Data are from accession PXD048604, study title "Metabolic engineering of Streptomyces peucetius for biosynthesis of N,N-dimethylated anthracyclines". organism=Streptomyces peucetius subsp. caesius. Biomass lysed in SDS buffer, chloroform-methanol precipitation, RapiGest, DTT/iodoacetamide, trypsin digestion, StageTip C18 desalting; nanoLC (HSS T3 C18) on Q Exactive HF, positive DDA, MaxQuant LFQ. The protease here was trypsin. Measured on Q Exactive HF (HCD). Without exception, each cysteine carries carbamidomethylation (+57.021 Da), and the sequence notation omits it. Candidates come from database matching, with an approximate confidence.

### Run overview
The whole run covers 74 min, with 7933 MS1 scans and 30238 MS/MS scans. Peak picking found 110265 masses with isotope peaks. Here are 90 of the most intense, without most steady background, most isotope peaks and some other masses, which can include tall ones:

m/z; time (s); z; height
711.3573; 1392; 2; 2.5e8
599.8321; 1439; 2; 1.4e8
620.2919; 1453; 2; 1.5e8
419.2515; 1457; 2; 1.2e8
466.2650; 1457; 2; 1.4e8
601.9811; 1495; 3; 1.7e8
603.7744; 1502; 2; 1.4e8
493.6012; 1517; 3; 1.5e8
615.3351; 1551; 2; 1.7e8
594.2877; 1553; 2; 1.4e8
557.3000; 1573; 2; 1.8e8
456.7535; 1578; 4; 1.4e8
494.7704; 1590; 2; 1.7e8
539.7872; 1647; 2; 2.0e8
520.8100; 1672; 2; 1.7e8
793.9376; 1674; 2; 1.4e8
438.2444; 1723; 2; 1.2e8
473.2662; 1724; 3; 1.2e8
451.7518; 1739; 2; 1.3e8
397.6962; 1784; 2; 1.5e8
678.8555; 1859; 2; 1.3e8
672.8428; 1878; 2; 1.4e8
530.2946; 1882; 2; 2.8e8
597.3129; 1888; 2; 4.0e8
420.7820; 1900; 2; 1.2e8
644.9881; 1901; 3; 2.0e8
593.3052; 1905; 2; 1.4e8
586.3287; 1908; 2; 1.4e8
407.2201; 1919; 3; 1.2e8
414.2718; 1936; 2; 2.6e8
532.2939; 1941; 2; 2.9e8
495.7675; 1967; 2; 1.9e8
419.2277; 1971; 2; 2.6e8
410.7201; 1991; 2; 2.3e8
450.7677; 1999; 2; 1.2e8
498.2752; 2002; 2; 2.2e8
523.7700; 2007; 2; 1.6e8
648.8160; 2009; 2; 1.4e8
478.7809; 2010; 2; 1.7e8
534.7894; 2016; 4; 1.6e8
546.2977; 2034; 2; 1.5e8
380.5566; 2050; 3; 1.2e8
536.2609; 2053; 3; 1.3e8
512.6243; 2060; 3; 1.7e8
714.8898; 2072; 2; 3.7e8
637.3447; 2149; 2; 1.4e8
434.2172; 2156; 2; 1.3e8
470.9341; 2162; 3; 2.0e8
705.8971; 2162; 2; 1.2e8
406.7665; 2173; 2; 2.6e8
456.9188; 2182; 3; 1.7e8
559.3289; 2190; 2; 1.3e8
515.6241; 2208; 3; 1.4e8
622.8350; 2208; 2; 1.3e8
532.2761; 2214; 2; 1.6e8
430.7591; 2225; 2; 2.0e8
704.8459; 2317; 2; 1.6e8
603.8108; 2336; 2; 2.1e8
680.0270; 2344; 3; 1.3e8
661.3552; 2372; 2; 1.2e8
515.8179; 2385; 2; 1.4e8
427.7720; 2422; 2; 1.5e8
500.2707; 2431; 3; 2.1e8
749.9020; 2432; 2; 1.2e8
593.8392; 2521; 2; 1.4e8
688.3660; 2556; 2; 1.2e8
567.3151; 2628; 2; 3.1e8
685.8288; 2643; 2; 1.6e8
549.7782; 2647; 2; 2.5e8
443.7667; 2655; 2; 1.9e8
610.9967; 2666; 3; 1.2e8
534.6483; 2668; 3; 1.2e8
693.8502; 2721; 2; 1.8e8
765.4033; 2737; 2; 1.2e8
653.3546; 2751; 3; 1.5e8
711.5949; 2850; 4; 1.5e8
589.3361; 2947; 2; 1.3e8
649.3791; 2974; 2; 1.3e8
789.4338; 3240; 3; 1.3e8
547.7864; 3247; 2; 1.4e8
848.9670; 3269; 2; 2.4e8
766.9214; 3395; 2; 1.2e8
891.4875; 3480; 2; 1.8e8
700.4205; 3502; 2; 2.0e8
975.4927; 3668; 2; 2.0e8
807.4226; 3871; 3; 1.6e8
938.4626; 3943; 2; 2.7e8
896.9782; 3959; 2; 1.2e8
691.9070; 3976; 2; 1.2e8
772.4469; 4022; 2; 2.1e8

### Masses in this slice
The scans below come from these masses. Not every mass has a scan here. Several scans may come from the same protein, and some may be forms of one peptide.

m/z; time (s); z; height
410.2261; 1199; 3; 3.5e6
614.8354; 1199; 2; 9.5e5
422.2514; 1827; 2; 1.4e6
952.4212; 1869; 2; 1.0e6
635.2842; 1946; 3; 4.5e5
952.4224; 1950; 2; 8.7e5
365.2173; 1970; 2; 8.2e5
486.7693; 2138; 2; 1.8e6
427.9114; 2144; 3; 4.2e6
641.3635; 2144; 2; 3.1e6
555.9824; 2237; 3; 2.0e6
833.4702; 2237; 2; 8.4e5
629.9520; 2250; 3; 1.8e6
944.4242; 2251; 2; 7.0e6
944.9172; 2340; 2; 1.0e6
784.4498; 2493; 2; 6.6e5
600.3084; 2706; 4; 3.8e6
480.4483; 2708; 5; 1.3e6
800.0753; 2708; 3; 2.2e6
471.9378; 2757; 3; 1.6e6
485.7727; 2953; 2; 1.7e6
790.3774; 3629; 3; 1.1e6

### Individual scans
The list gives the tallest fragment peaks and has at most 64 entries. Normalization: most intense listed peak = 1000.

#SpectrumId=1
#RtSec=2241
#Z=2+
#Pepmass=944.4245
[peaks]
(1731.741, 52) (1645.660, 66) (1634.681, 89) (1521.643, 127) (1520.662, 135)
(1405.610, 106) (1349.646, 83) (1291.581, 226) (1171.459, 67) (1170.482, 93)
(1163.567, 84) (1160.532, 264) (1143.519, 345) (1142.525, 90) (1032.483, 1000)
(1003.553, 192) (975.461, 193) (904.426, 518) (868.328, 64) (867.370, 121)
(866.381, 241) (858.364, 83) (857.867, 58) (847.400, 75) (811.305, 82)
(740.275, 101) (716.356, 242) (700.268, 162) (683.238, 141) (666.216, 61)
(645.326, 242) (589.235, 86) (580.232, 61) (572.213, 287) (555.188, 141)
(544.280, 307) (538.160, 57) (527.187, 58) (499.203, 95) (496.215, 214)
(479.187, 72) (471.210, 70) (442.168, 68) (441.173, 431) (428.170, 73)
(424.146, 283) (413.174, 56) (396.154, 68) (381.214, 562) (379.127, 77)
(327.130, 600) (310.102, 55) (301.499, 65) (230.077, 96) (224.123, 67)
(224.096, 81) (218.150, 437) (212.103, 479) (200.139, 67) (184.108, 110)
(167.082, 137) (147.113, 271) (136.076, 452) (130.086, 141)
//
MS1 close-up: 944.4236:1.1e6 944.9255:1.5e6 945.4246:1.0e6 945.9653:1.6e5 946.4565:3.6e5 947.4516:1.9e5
Ions assigned:
* 147.113 = y1
* 218.150 = y2
* 381.214 = y3
* 544.280 = y4
* 645.326 = y5
* 716.356 = y6
* 847.400 = y7
* 904.426 = y8
* 975.461 = y9
* 1032.483 = y10
* 1160.532 = y11
* 1291.581 = y12
* 1405.610 = y13
* 1520.662 = y14
* 1634.681 = y15
* 1731.741 = y16
* 866.381 = y16(2+)
* 130.086 = y1-17
* 200.139 = y2-18
* 1142.525 = y11-18
* 1143.519 = y11-17
* 857.867 = y16-17(2+)
* 580.232 = b6-17
* 184.108 = PN-28 internal
* 212.103 = PN internal
* 230.077 = ND internal
* 327.130 = PND internal
* 441.173 = PNDN internal
* 572.213 = PNDNM internal
* 700.268 = PNDNMQ internal
* 136.076 = imm. Y
* 858.364 = y16-17(2+) 13C
Leading candidate: GVPNDNMQGAGMATYYAK (0.99)

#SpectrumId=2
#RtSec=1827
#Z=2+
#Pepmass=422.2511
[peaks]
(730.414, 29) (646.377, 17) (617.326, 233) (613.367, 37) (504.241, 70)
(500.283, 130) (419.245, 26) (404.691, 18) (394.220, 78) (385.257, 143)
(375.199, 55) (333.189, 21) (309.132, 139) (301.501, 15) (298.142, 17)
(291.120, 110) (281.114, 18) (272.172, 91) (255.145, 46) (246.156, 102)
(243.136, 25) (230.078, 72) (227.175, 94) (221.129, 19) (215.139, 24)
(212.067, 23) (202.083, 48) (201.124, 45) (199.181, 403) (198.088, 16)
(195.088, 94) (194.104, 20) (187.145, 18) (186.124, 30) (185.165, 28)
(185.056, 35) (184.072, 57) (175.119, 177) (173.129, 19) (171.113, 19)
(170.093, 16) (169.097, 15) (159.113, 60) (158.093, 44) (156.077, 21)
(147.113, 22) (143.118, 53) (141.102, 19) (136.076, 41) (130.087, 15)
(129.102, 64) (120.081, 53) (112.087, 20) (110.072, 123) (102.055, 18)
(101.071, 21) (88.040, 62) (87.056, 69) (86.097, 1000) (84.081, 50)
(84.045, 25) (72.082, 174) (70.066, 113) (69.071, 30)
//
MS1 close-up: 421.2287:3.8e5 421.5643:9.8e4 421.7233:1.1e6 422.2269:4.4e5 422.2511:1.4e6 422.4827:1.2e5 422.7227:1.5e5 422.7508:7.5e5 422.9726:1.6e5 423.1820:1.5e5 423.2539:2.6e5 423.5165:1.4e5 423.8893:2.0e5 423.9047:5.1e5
Ions assigned:
* 175.119 = y1
* 246.156 = y2
* 375.199 = y3
* 504.241 = y4
* 617.326 = y5
* 730.414 = y6
* 227.175 = b2
* 158.093 = y1-17
* 199.181 = a2
* 215.139 = LE-28 internal
* 243.136 = LE internal
* 84.045 = imm. E-18
* 86.097 = imm. L/I
* 102.055 = imm. E
* 112.087 = imm. R-17
Leading candidate: IILEEAR (0.99)
Protein: DUF4034 domain-containing protein (OGH68_23170, A0ABY6IAP9)

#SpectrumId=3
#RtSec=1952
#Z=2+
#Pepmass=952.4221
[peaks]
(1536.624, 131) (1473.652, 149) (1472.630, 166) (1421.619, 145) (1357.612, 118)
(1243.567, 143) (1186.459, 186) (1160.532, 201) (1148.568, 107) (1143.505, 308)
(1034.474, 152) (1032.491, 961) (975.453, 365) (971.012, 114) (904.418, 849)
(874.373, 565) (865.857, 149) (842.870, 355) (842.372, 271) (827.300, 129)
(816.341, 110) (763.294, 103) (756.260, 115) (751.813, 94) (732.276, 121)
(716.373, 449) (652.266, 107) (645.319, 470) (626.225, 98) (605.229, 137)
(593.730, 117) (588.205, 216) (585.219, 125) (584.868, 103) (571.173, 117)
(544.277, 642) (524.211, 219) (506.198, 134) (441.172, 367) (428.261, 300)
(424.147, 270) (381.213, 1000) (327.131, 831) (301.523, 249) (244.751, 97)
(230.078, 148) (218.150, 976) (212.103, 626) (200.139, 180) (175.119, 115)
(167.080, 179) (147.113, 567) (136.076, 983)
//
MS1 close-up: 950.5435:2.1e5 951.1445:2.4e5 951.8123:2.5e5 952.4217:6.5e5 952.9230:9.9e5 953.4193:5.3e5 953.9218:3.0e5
Against scan 1, this peptide measures about 16.00 Da heavier. The peaks in common include that scan's y3, y4, y5, y6, y8, y9, y10 and y11. Shifted by that mass, divided by the ion's charge: scan 1's y13 to 1421.619, y14 to 1536.624, y16(2+) to 874.373.
Ions assigned:
* 147.113 = y1
* 218.150 = y2
* 381.213 = y3
* 544.277 = y4
* 645.319 = y5
* 716.373 = y6
* 904.418 = y8
* 975.453 = y9
* 1032.491 = y10
* 1160.532 = y11
* 1421.619 = y13
* 1536.624 = y14
* 874.373 = y16(2+)
* 200.139 = y2-18
* 1143.505 = y11-17
* 1357.612 = y13-64
* 842.372 = y16-64(2+)
* 865.857 = y16-17(2+)
* 212.103 = PN internal
* 230.078 = ND internal
* 327.131 = YY internal
* 441.172 = PNDN internal
* 588.205 = PNDNM[+15.9949] internal
* 136.076 = imm. Y
* 842.870 = y16-64(2+) 13C
Leading candidate: GVPNDNM[+15.9949]QGAGMATYYAK (0.99)

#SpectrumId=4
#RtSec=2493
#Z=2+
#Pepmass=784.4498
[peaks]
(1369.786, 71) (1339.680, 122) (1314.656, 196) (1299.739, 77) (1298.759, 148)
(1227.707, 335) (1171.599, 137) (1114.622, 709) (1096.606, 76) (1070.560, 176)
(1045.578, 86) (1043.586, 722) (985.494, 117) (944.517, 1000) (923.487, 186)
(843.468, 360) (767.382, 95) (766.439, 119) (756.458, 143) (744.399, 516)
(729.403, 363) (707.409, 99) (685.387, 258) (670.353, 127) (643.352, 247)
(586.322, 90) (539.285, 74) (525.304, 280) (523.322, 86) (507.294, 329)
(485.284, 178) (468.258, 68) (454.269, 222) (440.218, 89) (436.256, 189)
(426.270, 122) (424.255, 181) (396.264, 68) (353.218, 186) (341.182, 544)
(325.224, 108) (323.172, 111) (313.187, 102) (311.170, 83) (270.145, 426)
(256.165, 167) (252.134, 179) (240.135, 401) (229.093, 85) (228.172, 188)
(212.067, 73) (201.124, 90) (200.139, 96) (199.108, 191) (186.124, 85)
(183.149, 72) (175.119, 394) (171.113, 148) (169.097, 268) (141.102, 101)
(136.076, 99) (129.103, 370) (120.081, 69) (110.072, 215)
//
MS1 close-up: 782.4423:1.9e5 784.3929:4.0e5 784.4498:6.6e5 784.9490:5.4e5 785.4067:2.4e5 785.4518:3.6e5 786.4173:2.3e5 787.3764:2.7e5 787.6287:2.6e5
Ions assigned:
* 175.119 = y1
* 485.284 = y5
* 643.352 = y7
* 744.399 = y8
* 843.468 = y9
* 944.517 = y10
* 1043.586 = y11
* 1114.622 = y12
* 1227.707 = y13
* 1369.786 = y15
* 685.387 = y15(2+)
* 199.108 = b2
* 270.145 = b3
* 341.182 = b4
* 454.269 = b5
* 525.304 = b6
* 468.258 = y5-17
* 1096.606 = y12-18
* 252.134 = b3-18
* 323.172 = b4-18
* 436.256 = b5-18
* 507.294 = b6-18
* 707.409 = b8-18
* 171.113 = a2
* 313.187 = a4
* 426.270 = a5
* 141.102 = PA-28 internal
* 169.097 = PA internal
* 201.124 = VT internal
* 240.135 = PAA internal
* 256.165 = AAL internal
* 311.170 = PAAA internal
* 353.218 = PAAL internal
* 424.255 = PAALA internal
* 523.322 = PAALAV internal
Leading candidate: TPAALAVTVTGTPAAAR (0.90)

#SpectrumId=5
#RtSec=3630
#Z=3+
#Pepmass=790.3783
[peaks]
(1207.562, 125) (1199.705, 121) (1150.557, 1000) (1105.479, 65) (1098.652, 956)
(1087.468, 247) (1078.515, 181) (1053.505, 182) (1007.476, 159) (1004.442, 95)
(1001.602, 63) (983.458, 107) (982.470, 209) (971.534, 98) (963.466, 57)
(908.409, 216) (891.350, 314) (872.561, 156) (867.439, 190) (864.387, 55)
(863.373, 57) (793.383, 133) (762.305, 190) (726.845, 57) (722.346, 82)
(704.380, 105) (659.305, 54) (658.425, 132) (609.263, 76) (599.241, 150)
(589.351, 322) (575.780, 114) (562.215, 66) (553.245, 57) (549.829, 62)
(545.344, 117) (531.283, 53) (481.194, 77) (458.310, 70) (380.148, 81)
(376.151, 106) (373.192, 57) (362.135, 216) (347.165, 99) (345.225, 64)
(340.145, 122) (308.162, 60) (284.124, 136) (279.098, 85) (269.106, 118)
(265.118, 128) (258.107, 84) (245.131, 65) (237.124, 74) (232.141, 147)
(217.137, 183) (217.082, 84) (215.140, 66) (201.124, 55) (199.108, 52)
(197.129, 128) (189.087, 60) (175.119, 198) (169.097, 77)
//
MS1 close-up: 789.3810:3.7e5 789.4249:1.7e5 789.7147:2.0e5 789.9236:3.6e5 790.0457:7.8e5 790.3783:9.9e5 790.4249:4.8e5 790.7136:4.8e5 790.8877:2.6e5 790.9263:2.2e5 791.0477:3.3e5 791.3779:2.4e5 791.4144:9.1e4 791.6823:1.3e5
Ions assigned:
* 175.119 = y1
* 458.310 = y4
* 589.351 = y5
* 704.380 = y6
* 867.439 = y7
* 982.470 = y8
* 1053.505 = y9
* 1150.557 = y10
* 575.780 = y10(2+)
* 269.106 = b2
* 340.145 = b3
* 599.241 = b5
* 762.305 = b6
* 891.350 = b7
* 1004.442 = b8
* 1105.479 = b9
* 553.245 = b9(2+)
* 1087.468 = b9-18
* 169.097 = PA internal
* 197.129 = IT-18 internal
* 215.140 = IT internal
* 279.098 = DY internal
* 284.124 = PAD internal
* 562.215 = PADYD internal
Leading candidate: MHAMQYEITLPADYDMGIIR at M+1 (0.99)

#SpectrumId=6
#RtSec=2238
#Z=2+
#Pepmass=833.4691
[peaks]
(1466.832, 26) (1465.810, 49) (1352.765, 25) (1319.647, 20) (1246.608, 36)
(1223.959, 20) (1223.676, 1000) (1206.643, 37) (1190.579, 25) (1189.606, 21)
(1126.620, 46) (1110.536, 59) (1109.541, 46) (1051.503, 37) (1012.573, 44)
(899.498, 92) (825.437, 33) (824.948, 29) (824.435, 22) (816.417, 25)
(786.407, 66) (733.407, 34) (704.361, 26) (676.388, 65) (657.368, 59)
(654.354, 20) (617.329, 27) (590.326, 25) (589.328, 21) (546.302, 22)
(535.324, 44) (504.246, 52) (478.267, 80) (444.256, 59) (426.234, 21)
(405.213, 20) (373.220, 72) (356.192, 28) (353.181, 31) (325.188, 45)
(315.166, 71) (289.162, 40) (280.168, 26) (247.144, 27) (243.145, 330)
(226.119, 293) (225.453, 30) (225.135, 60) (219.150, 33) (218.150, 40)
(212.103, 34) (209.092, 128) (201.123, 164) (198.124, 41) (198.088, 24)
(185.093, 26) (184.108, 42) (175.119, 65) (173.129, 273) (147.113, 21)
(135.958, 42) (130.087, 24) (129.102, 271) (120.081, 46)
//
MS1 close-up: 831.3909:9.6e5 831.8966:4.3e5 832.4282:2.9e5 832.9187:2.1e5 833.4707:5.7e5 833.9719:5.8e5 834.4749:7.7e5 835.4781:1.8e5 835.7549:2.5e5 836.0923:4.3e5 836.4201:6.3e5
Ions assigned:
* 175.119 = y1
* 373.220 = y3
* 444.256 = y4
* 657.368 = y6
* 786.407 = y7
* 899.498 = y8
* 1012.573 = y9
* 1126.620 = y10
* 1223.676 = y11
* 676.388 = y12(2+)
* 1465.810 = y13
* 733.407 = y13(2+)
* 201.123 = b2
* 315.166 = b3
* 654.354 = b6
* 356.192 = y3-17
* 1206.643 = y11-17
* 426.234 = b4-17
* 173.129 = a2
* 824.948 = parent-17(2+)
* 184.108 = PN-28 internal
* 212.103 = PN internal
* 243.145 = NK internal
* 325.188 = PNL internal
Leading candidate: TVNKPNLLENVAPTR (0.99)
Protein: Pantothenate kinase (coaA, A0ABY6IAI3)

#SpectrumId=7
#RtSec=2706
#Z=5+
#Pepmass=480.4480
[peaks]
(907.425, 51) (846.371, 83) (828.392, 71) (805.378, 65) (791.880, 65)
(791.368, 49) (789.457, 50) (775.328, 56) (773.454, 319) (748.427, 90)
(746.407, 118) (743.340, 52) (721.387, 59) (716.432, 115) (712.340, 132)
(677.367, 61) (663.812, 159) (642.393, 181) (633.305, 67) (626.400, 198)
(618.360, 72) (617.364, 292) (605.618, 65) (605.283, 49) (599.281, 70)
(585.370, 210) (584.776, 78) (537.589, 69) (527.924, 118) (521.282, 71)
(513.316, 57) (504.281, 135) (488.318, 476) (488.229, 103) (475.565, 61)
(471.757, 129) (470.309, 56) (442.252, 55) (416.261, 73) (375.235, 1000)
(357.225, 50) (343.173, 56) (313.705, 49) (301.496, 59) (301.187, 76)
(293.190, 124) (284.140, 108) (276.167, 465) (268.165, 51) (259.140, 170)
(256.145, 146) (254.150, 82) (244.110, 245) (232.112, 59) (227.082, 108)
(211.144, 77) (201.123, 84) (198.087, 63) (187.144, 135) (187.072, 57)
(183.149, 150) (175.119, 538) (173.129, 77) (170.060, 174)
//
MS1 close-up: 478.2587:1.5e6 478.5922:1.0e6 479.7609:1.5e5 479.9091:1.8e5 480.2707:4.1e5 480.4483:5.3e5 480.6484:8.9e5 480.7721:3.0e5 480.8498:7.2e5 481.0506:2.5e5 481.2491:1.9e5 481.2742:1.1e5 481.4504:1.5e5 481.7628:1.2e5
Ions assigned:
* 175.119 = y1
* 276.167 = y2
* 375.235 = y3
* 488.318 = y4
* 585.370 = y5
* 293.190 = y5(2+)
* 642.393 = y6
* 789.457 = y7
* 663.812 = b13(2+)
* 712.340 = b14(2+)
* 805.378 = b15(2+)
* 907.425 = b17(2+)
* 605.283 = b17(3+)
* 259.140 = y2-17
* 357.225 = y3-18
* 470.309 = y4-18
* 198.087 = b3-18
* 173.129 = SI-28 internal
* 183.149 = PL-28 internal
* 187.072 = EG internal
* 201.123 = SI internal
* 211.144 = PL internal
* 256.145 = PW-28 internal
* 268.165 = GPL internal
* 284.140 = PW internal
* 488.229 = PWFG internal
* 605.618 = b17(3+) 13C
Leading candidate: GTGIAHSIHEGHEPWFGPLVTR (0.90)
Another precursor seems to contribute: WGVLETVR, 2+, precursor 480.27. Ions: b2 244.110, b3 343.173, y4 504.281, y5 617.364, y6 716.432, y7 773.454

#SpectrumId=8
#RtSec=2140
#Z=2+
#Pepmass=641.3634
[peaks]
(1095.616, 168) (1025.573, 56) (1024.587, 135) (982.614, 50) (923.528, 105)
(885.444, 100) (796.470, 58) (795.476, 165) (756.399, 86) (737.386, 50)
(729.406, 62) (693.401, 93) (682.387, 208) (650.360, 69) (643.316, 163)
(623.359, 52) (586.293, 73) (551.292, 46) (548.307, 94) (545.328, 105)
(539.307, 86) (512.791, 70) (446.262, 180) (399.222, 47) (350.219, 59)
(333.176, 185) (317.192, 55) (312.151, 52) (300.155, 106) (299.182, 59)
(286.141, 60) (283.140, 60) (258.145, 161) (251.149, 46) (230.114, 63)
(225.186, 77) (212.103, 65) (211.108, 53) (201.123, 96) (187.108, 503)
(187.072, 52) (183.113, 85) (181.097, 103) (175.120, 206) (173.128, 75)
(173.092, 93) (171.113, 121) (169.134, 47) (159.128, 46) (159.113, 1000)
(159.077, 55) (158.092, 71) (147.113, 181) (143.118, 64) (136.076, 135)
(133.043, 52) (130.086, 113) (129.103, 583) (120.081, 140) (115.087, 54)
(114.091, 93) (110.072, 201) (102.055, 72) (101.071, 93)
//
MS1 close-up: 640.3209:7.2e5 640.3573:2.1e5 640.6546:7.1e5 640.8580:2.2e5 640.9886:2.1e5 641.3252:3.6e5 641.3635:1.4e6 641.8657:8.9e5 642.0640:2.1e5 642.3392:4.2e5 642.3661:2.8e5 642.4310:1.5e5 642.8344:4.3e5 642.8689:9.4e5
Ions assigned:
* 147.113 = y1
* 333.176 = y3
* 446.262 = y4
* 545.328 = y5
* 682.387 = y6
* 795.476 = y7
* 923.528 = y8
* 1024.587 = y9
* 512.791 = y9(2+)
* 1095.616 = y10
* 548.307 = y10(2+)
* 187.108 = b2
* 258.145 = b3
* 737.386 = b7
* 129.103 = y1-18
* 130.086 = y1-17
* 539.307 = y10-18(2+)
* 159.113 = a2
* 143.118 = VA-28 internal
* 159.077 = GE-28 internal
* 171.113 = VA internal
* 173.092 = AT internal
* 187.072 = GE internal
* 212.103 = TQ-18 internal
* 230.114 = TQ internal
* 251.149 = LH internal
* 300.155 = LGE internal
* 350.219 = LHV internal
* 399.222 = VLGE internal
* 101.071 = imm. Q
* 102.055 = imm. E
* 110.072 = imm. H
Leading candidate: SVATQLHVLGEK (0.99)
Protein: Methyltransferase (OGH68_09165, A0ABY6I3S8)

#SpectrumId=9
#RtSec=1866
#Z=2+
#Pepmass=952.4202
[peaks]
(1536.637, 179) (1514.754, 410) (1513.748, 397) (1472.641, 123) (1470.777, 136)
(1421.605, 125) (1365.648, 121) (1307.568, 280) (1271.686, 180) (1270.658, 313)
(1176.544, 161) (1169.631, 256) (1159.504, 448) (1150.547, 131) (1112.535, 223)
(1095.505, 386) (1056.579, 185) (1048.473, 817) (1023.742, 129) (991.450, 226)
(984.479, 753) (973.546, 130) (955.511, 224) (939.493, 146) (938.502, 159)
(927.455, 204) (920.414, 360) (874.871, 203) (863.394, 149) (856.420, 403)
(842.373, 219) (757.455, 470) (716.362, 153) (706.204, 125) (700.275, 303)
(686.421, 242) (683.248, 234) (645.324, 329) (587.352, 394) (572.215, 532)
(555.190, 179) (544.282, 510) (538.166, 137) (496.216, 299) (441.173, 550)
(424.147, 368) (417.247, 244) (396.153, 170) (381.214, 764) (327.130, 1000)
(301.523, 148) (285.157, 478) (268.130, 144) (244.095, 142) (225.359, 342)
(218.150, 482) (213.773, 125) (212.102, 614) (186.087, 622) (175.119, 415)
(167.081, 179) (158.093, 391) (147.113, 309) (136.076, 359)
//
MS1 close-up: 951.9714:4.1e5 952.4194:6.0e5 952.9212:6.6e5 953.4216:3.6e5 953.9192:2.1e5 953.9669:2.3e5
The same precursor as scan 3. A modification may sit on another residue here, which would move the fragments between the two sites. Shared peaks include scan 3's y1, y2, y3, y4, y5, y6, y13 and y14.
Ions assigned:
* 147.113 = y1
* 218.150 = y2
* 381.214 = y3
* 544.282 = y4
* 645.324 = y5
* 716.362 = y6
* 863.394 = y7
* 920.414 = y8
* 991.450 = y9
* 1048.473 = y10
* 1176.544 = y11
* 1307.568 = y12
* 1421.605 = y13
* 1536.637 = y14
* 856.420 = y8-64
* 927.455 = y9-64
* 984.479 = y10-64
* 1112.535 = y11-64
* 1159.504 = y11-17
* 1472.641 = y14-64
* 186.087 = GAG internal
* 327.130 = PND internal
* 441.173 = PNDN internal
* 572.215 = PNDNM internal
* 700.275 = PNDNMQ internal
* 136.076 = imm. Y
Leading candidate: GVPNDNMQGAGM[+15.9949]ATYYAK (0.99)

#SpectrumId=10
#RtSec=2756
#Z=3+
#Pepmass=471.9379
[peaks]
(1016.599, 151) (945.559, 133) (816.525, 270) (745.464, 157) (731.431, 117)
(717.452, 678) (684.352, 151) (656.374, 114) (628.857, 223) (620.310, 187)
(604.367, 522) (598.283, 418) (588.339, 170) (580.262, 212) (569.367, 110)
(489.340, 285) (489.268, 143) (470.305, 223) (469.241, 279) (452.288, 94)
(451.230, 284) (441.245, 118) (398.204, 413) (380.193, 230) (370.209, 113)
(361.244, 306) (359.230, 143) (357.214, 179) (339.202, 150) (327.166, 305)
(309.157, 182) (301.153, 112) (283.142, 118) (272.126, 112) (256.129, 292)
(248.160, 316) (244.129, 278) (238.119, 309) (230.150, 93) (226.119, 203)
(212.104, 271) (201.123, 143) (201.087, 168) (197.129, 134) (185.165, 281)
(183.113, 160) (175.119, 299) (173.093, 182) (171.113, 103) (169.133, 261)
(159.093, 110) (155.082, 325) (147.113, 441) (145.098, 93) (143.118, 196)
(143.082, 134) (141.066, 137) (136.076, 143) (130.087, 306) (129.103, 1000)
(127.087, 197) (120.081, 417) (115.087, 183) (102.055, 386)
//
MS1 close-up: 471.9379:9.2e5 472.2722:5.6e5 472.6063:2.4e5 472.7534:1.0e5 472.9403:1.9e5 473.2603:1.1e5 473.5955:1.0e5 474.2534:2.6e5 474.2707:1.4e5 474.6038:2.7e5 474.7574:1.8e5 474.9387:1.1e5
Ions assigned:
* 147.113 = y1
* 248.160 = y2
* 361.244 = y3
* 489.340 = y4
* 604.367 = y5
* 717.452 = y6
* 359.230 = y6(2+)
* 816.525 = y7
* 945.559 = y8
* 1016.599 = y9
* 155.082 = b2
* 256.129 = b3
* 327.166 = b4
* 398.204 = b5
* 469.241 = b6
* 598.283 = b7
* 129.103 = y1-18
* 130.087 = y1-17
* 230.150 = y2-18
* 238.119 = b3-18
* 309.157 = b4-18
* 380.193 = b5-18
* 451.230 = b6-18
* 127.087 = a2
* 370.209 = a5
* 441.245 = a6
* 115.087 = AA-28 internal
* 143.082 = AA internal
* 145.098 = TA-28 internal
* 173.093 = TA internal
* 201.087 = AE internal
* 244.129 = DK internal
* 272.126 = AAE internal
* 301.153 = GTAA internal
* 357.214 = LDK internal
* 102.055 = imm. E
Leading candidate: PGTAAAEVLDKLTK (0.99)

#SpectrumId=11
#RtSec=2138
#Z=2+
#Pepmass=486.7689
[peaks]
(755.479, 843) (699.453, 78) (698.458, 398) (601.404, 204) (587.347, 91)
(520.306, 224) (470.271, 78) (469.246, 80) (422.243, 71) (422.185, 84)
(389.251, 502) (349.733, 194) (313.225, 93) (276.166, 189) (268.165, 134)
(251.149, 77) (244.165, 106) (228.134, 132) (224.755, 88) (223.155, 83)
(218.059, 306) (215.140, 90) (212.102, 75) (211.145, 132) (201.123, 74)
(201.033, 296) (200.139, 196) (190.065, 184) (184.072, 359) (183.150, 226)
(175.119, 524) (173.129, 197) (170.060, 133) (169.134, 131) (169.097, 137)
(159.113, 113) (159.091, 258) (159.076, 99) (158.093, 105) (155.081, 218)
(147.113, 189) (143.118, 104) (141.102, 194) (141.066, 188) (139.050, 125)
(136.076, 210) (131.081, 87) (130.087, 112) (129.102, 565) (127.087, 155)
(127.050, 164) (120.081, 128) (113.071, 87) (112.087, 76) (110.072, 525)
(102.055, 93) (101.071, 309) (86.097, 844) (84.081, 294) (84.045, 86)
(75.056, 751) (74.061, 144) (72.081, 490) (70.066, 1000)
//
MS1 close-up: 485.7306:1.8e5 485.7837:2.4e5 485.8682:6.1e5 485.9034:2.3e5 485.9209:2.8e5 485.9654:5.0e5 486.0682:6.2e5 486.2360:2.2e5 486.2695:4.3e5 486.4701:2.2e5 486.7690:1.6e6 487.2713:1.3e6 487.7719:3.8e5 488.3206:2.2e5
Ions assigned:
* 175.119 = y1
* 276.166 = y2
* 389.251 = y3
* 601.404 = y5
* 698.458 = y6
* 349.733 = y6(2+)
* 755.479 = y7
* 218.059 = b2
* 158.093 = y1-17
* 190.065 = a2
* 268.165 = GPL internal
* 70.066 = imm. P
* 72.081 = imm. V
* 74.061 = imm. T
* 86.097 = imm. L/I
* 112.087 = imm. R-17
Leading candidate: GCGPLVLTR (0.99)
Protein: 1,4-dihydroxy-6-naphtoate synthase (mqnD, A0ABY6IAI9)

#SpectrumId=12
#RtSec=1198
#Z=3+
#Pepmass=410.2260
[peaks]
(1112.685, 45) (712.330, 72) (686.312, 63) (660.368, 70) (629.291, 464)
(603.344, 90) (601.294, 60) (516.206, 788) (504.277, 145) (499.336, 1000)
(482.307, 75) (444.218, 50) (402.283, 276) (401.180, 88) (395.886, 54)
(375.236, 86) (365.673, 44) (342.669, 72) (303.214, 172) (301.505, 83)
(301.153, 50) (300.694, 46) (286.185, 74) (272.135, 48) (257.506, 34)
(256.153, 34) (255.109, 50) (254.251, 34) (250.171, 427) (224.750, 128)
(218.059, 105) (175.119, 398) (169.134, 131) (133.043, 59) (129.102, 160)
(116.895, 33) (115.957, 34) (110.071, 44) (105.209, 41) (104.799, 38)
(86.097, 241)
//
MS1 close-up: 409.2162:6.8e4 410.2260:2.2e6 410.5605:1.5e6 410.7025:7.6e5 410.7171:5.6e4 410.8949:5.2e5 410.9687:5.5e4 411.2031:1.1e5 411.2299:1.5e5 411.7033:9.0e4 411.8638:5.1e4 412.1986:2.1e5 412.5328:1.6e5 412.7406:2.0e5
Ions assigned:
* 175.119 = y1
* 303.214 = y2
* 402.283 = y3
* 499.336 = y4
* 250.171 = y4(2+)
* 300.694 = y5(2+)
* 272.135 = b2
* 401.180 = b3
* 516.206 = b4
* 629.291 = b5
* 365.673 = b6(2+)
* 286.185 = y2-17
* 482.307 = y4-17
* 255.109 = b2-17
* 712.330 = b6-18
* 601.294 = a5
* 86.097 = imm. L/I
Leading candidate: DREDLTPVKR (0.99)
Another precursor seems to contribute: CGVEVTR, 2+, precursor 410.70. Ions: b2 218.059, y3 375.236, y4 504.277, y5 603.344, y6 660.368

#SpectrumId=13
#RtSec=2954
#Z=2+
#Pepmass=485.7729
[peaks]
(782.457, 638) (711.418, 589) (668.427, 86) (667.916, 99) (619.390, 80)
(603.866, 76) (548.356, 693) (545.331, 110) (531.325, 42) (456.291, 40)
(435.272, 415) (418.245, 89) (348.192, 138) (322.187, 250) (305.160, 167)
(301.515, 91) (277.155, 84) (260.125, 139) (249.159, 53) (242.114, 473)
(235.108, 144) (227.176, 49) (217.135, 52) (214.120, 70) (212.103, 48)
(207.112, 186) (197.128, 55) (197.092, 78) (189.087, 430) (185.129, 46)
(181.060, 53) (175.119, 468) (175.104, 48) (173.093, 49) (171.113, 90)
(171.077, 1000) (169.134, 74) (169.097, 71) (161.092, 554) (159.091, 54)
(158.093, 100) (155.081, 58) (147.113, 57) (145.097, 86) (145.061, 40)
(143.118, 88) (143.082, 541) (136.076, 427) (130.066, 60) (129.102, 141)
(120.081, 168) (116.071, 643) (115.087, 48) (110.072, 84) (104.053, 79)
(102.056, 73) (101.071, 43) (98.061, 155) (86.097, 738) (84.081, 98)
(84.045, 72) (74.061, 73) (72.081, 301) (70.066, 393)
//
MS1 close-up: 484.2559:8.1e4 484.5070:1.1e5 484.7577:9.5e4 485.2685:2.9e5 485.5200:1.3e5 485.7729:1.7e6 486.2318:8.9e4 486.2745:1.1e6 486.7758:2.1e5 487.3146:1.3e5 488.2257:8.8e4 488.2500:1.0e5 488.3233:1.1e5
Ions assigned:
* 175.119 = y1
* 322.187 = y2
* 435.272 = y3
* 548.356 = y4
* 711.418 = y5
* 782.457 = y6
* 189.087 = b2
* 260.125 = b3
* 158.093 = y1-17
* 305.160 = y2-17
* 418.245 = y3-17
* 531.325 = y4-17
* 171.077 = b2-18
* 242.114 = b3-18
* 161.092 = a2
* 145.097 = TA-28 internal
* 155.081 = TA-18 internal
* 173.093 = TA internal
* 207.112 = AY-28 internal
* 227.176 = LL internal
* 235.108 = AY internal
* 249.159 = YL-28 internal
* 277.155 = YL internal
* 348.192 = AYL internal
* 74.061 = imm. T
* 86.097 = imm. L/I
* 120.081 = imm. F
* 136.076 = imm. Y
Leading candidate: STAYLLFR (0.99)
Protein: 1,4-dihydroxy-6-naphtoate synthase (mqnD, A0ABY6IAI9)

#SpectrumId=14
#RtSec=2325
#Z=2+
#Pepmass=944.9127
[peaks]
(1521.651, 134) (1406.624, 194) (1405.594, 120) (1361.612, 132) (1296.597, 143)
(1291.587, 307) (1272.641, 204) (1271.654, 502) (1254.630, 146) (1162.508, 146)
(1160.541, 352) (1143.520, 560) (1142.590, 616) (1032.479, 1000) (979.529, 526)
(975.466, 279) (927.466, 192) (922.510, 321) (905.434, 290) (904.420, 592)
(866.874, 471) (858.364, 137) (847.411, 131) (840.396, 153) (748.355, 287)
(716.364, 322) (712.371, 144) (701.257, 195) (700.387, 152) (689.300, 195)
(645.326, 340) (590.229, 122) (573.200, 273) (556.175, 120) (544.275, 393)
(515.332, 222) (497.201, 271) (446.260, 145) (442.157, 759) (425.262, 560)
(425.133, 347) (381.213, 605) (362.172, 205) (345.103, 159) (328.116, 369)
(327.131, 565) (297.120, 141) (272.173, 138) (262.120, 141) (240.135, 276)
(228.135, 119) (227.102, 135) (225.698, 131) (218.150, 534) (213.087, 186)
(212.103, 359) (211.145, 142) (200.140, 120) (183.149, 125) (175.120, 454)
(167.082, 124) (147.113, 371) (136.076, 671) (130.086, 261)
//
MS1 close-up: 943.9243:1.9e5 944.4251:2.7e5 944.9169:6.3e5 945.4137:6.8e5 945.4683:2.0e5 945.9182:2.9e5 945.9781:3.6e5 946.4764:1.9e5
Relative to scan 1, this peptide measures about 0.98 Da heavier. Shared peaks include that scan's y5, y6, y7, y8, y9, y10, y11 and y12. Shifted by that mass, divided by the ion's charge: that scan's y14 to 1521.651, y16(2+) to 866.874.
Ions assigned:
* 147.113 = y1
* 218.150 = y2
* 381.213 = y3
* 544.275 = y4
* 645.326 = y5
* 716.364 = y6
* 847.411 = y7
* 904.420 = y8
* 975.466 = y9
* 1032.479 = y10
* 1160.541 = y11
* 1291.587 = y12
* 1406.624 = y13
* 1521.651 = y14
* 866.874 = y16(2+)
* 130.086 = y1-17
* 200.140 = y2-18
* 1143.520 = y11-17
* 858.364 = y16-17(2+)
* 212.103 = PN internal
* 327.131 = PND internal
* 345.103 = NDN[+0.9840] internal
* 442.157 = PNDN[+0.9840] internal
* 573.200 = PNDN[+0.9840]M internal
* 701.257 = PNDN[+0.9840]MQ internal
* 136.076 = imm. Y
Leading candidate: GVPNDN[+0.9840]MQGAGMATYYAK (0.90); alternatively GVPN[+0.9840]DNMQGAGMATYYAK (0.05)
The fragments leave the site open.

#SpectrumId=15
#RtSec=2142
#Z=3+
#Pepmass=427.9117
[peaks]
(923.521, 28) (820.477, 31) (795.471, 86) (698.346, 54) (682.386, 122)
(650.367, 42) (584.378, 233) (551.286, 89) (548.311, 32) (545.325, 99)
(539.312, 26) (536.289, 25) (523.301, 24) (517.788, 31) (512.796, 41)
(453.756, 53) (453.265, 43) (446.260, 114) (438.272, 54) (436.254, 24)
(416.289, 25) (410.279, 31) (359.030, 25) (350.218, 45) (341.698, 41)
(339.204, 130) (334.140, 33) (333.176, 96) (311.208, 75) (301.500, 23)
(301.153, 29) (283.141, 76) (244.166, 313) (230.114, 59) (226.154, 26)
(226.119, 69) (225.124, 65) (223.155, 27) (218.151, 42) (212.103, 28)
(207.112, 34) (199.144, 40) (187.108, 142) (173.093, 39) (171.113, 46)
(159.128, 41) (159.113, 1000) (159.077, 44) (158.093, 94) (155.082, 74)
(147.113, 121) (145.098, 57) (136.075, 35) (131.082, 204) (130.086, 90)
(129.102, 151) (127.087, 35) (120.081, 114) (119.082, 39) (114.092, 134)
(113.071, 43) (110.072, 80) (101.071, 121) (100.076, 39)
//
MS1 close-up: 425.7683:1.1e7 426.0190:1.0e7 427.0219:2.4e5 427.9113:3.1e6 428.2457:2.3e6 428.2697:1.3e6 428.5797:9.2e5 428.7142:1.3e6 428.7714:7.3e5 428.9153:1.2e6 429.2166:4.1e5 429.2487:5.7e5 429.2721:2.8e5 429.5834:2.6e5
The same neutral mass as scan 8, in a different charge state and at about the same time. Shared peaks include that scan's y3, y4, y5, y6, y7, y8, y9(2+) and y10(2+).
Ions assigned:
* 147.113 = y1
* 333.176 = y3
* 446.260 = y4
* 545.325 = y5
* 682.386 = y6
* 341.698 = y6(2+)
* 795.471 = y7
* 923.521 = y8
* 512.796 = y9(2+)
* 548.311 = y10(2+)
* 187.108 = b2
* 129.102 = y1-18
* 130.086 = y1-17
* 453.265 = y8-18(2+)
* 453.756 = y8-17(2+)
* 159.113 = a2
* 145.098 = AT-28 internal
* 155.082 = AT-18 internal
* 171.113 = VA internal
* 173.093 = AT internal
* 212.103 = TQ-18 internal
* 230.114 = TQ internal
* 283.141 = ATQ-18 internal
* 301.153 = ATQ internal
* 350.218 = LHV internal
* 101.071 = imm. Q
* 110.072 = imm. H
Leading candidate: SVATQLHVLGEK (0.99)
Protein: Methyltransferase (OGH68_09165, A0ABY6I3S8)

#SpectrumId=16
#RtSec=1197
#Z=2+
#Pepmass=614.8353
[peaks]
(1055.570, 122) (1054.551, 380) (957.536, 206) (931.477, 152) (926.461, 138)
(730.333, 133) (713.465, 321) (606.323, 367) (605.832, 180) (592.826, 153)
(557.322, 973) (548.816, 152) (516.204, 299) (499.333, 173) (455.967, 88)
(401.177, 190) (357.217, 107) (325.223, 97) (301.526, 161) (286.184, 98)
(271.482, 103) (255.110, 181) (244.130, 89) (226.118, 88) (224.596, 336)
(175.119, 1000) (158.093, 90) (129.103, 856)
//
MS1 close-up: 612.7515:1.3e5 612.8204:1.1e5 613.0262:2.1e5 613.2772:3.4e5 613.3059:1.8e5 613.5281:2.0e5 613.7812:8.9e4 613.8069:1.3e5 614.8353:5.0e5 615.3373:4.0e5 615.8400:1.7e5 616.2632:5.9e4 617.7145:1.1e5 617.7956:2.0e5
Same neutral mass as scan 12, in a different charge state and at about the same time. The peaks in common include scan 12's b3, b4, y1 and y4.
Ions assigned:
* 175.119 = y1
* 499.333 = y4
* 713.465 = y6
* 957.536 = y8
* 557.322 = y9(2+)
* 401.177 = b3
* 516.204 = b4
* 730.333 = b6
* 926.461 = b8
* 1054.551 = b9
* 158.093 = y1-17
* 286.184 = y2-17
* 255.110 = b2-17
* 605.832 = parent-18(2+)
* 606.323 = parent-17(2+)
* 325.223 = PVK internal
Leading candidate: DREDLTPVKR (0.99)

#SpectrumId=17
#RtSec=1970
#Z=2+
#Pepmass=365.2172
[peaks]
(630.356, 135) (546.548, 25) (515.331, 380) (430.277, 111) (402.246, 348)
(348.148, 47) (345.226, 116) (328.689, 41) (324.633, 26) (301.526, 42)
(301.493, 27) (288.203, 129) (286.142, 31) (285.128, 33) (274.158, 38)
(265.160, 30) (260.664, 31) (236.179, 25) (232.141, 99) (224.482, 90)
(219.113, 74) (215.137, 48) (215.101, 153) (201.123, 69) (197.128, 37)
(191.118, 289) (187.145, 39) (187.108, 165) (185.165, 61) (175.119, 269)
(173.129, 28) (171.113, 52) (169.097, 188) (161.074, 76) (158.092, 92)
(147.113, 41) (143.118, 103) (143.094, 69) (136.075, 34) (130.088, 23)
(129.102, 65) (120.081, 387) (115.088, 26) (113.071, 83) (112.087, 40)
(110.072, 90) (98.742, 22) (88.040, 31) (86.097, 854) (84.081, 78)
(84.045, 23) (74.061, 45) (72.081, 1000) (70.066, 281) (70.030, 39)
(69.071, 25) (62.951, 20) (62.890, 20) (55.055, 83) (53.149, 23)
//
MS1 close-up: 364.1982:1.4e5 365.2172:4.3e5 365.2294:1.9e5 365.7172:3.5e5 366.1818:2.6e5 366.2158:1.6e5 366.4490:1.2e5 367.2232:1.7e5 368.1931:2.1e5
Ions assigned:
* 175.119 = y1
* 232.141 = y2
* 345.226 = y3
* 402.246 = y4
* 515.331 = y5
* 630.356 = y6
* 215.101 = b2
* 158.092 = y1-17
* 187.108 = a2
* 143.118 = LG-28 internal
* 171.113 = LG internal
* 286.142 = DLG internal
* 72.081 = imm. V
* 86.097 = imm. L/I
* 88.040 = imm. D
* 112.087 = imm. R-17
Leading candidate: VDLGLGR (0.99)
Protein: LLM class flavin-dependent oxidoreductase (OGH68_12825, A0ABY6I935)

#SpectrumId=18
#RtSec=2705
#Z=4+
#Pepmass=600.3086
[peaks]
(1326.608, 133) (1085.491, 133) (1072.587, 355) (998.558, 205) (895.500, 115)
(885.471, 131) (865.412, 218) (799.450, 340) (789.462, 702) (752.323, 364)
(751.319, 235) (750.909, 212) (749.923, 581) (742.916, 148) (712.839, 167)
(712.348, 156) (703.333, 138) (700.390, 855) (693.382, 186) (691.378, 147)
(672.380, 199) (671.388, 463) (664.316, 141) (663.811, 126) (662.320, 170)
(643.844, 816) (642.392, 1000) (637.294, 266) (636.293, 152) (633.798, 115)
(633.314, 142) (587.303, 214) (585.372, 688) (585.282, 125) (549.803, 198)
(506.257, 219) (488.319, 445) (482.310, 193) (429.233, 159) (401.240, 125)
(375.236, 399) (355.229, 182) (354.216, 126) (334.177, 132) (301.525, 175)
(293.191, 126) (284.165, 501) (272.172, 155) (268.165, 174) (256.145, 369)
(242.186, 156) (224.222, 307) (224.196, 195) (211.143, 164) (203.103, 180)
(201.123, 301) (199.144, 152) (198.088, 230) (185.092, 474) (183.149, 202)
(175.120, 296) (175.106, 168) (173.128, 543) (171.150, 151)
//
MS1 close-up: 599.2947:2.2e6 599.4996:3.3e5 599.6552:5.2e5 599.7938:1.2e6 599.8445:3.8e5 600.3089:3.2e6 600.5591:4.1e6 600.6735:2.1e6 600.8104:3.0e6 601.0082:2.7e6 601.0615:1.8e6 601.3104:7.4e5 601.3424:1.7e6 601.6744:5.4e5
The same neutral mass as scan 7, at another charge and at about the same time. Shared peaks include that scan's b14(2+), y1, y3, y4, y5, y5(2+), y6 and y7.
Ions assigned:
* 175.120 = y1
* 375.236 = y3
* 488.319 = y4
* 585.372 = y5
* 293.191 = y5(2+)
* 642.392 = y6
* 789.462 = y7
* 1072.587 = y9
* 1326.608 = b13
* 663.811 = b13(2+)
* 712.348 = b14(2+)
* 198.088 = b3-18
* 703.333 = b14-18(2+)
* 268.165 = GPL internal
* 585.282 = PWFGP internal
* 664.316 = b13(2+) 13C
Leading candidate: GTGIAHSIHEGHEPWFGPLVTR (0.90)

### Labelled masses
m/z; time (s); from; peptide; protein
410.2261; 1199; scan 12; DREDLTPVKR; -
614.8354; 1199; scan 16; DREDLTPVKR; -
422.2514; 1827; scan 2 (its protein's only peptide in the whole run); IILEEAR; DUF4034 domain-containing protein (A0ABY6IAP9) (rests on one peptide)
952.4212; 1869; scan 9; GVPNDNMQGAGM[+15.9949]ATYYAK; -
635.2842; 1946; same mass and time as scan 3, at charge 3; GVPNDNM[+15.9949]QGAGMATYYAK; -
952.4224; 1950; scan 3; GVPNDNM[+15.9949]QGAGMATYYAK; -
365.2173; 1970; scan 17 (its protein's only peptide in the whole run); VDLGLGR; LLM class flavin-dependent oxidoreductase (A0ABY6I935) (rests on one peptide)
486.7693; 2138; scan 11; GCGPLVLTR; mqnD
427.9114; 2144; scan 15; SVATQLHVLGEK; Methyltransferase (A0ABY6I3S8)
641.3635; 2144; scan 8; SVATQLHVLGEK; Methyltransferase (A0ABY6I3S8)
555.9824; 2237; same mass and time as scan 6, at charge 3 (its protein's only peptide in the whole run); TVNKPNLLENVAPTR; coaA (rests on one peptide)
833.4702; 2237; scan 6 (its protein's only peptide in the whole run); TVNKPNLLENVAPTR; coaA (rests on one peptide)
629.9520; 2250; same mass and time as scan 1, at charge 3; GVPNDNMQGAGMATYYAK; -
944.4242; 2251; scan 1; GVPNDNMQGAGMATYYAK; -
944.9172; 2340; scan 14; GVPNDN[+0.9840]MQGAGMATYYAK (site uncertain); -
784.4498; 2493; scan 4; TPAALAVTVTGTPAAAR; -
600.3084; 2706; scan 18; GTGIAHSIHEGHEPWFGPLVTR; -
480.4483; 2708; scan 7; GTGIAHSIHEGHEPWFGPLVTR; -
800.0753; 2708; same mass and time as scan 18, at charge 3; GTGIAHSIHEGHEPWFGPLVTR; -
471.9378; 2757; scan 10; PGTAAAEVLDKLTK; -
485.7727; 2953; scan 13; STAYLLFR; mqnD
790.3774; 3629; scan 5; MHAMQYEITLPADYDMGIIR at M+1; -

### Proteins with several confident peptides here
- Scans 11 and 13: 2 peptides of 1,4-dihydroxy-6-naphtoate synthase (mqnD, A0ABY6IAI9). These scans cover residues 79-87 and 105-112 of its 279 residues.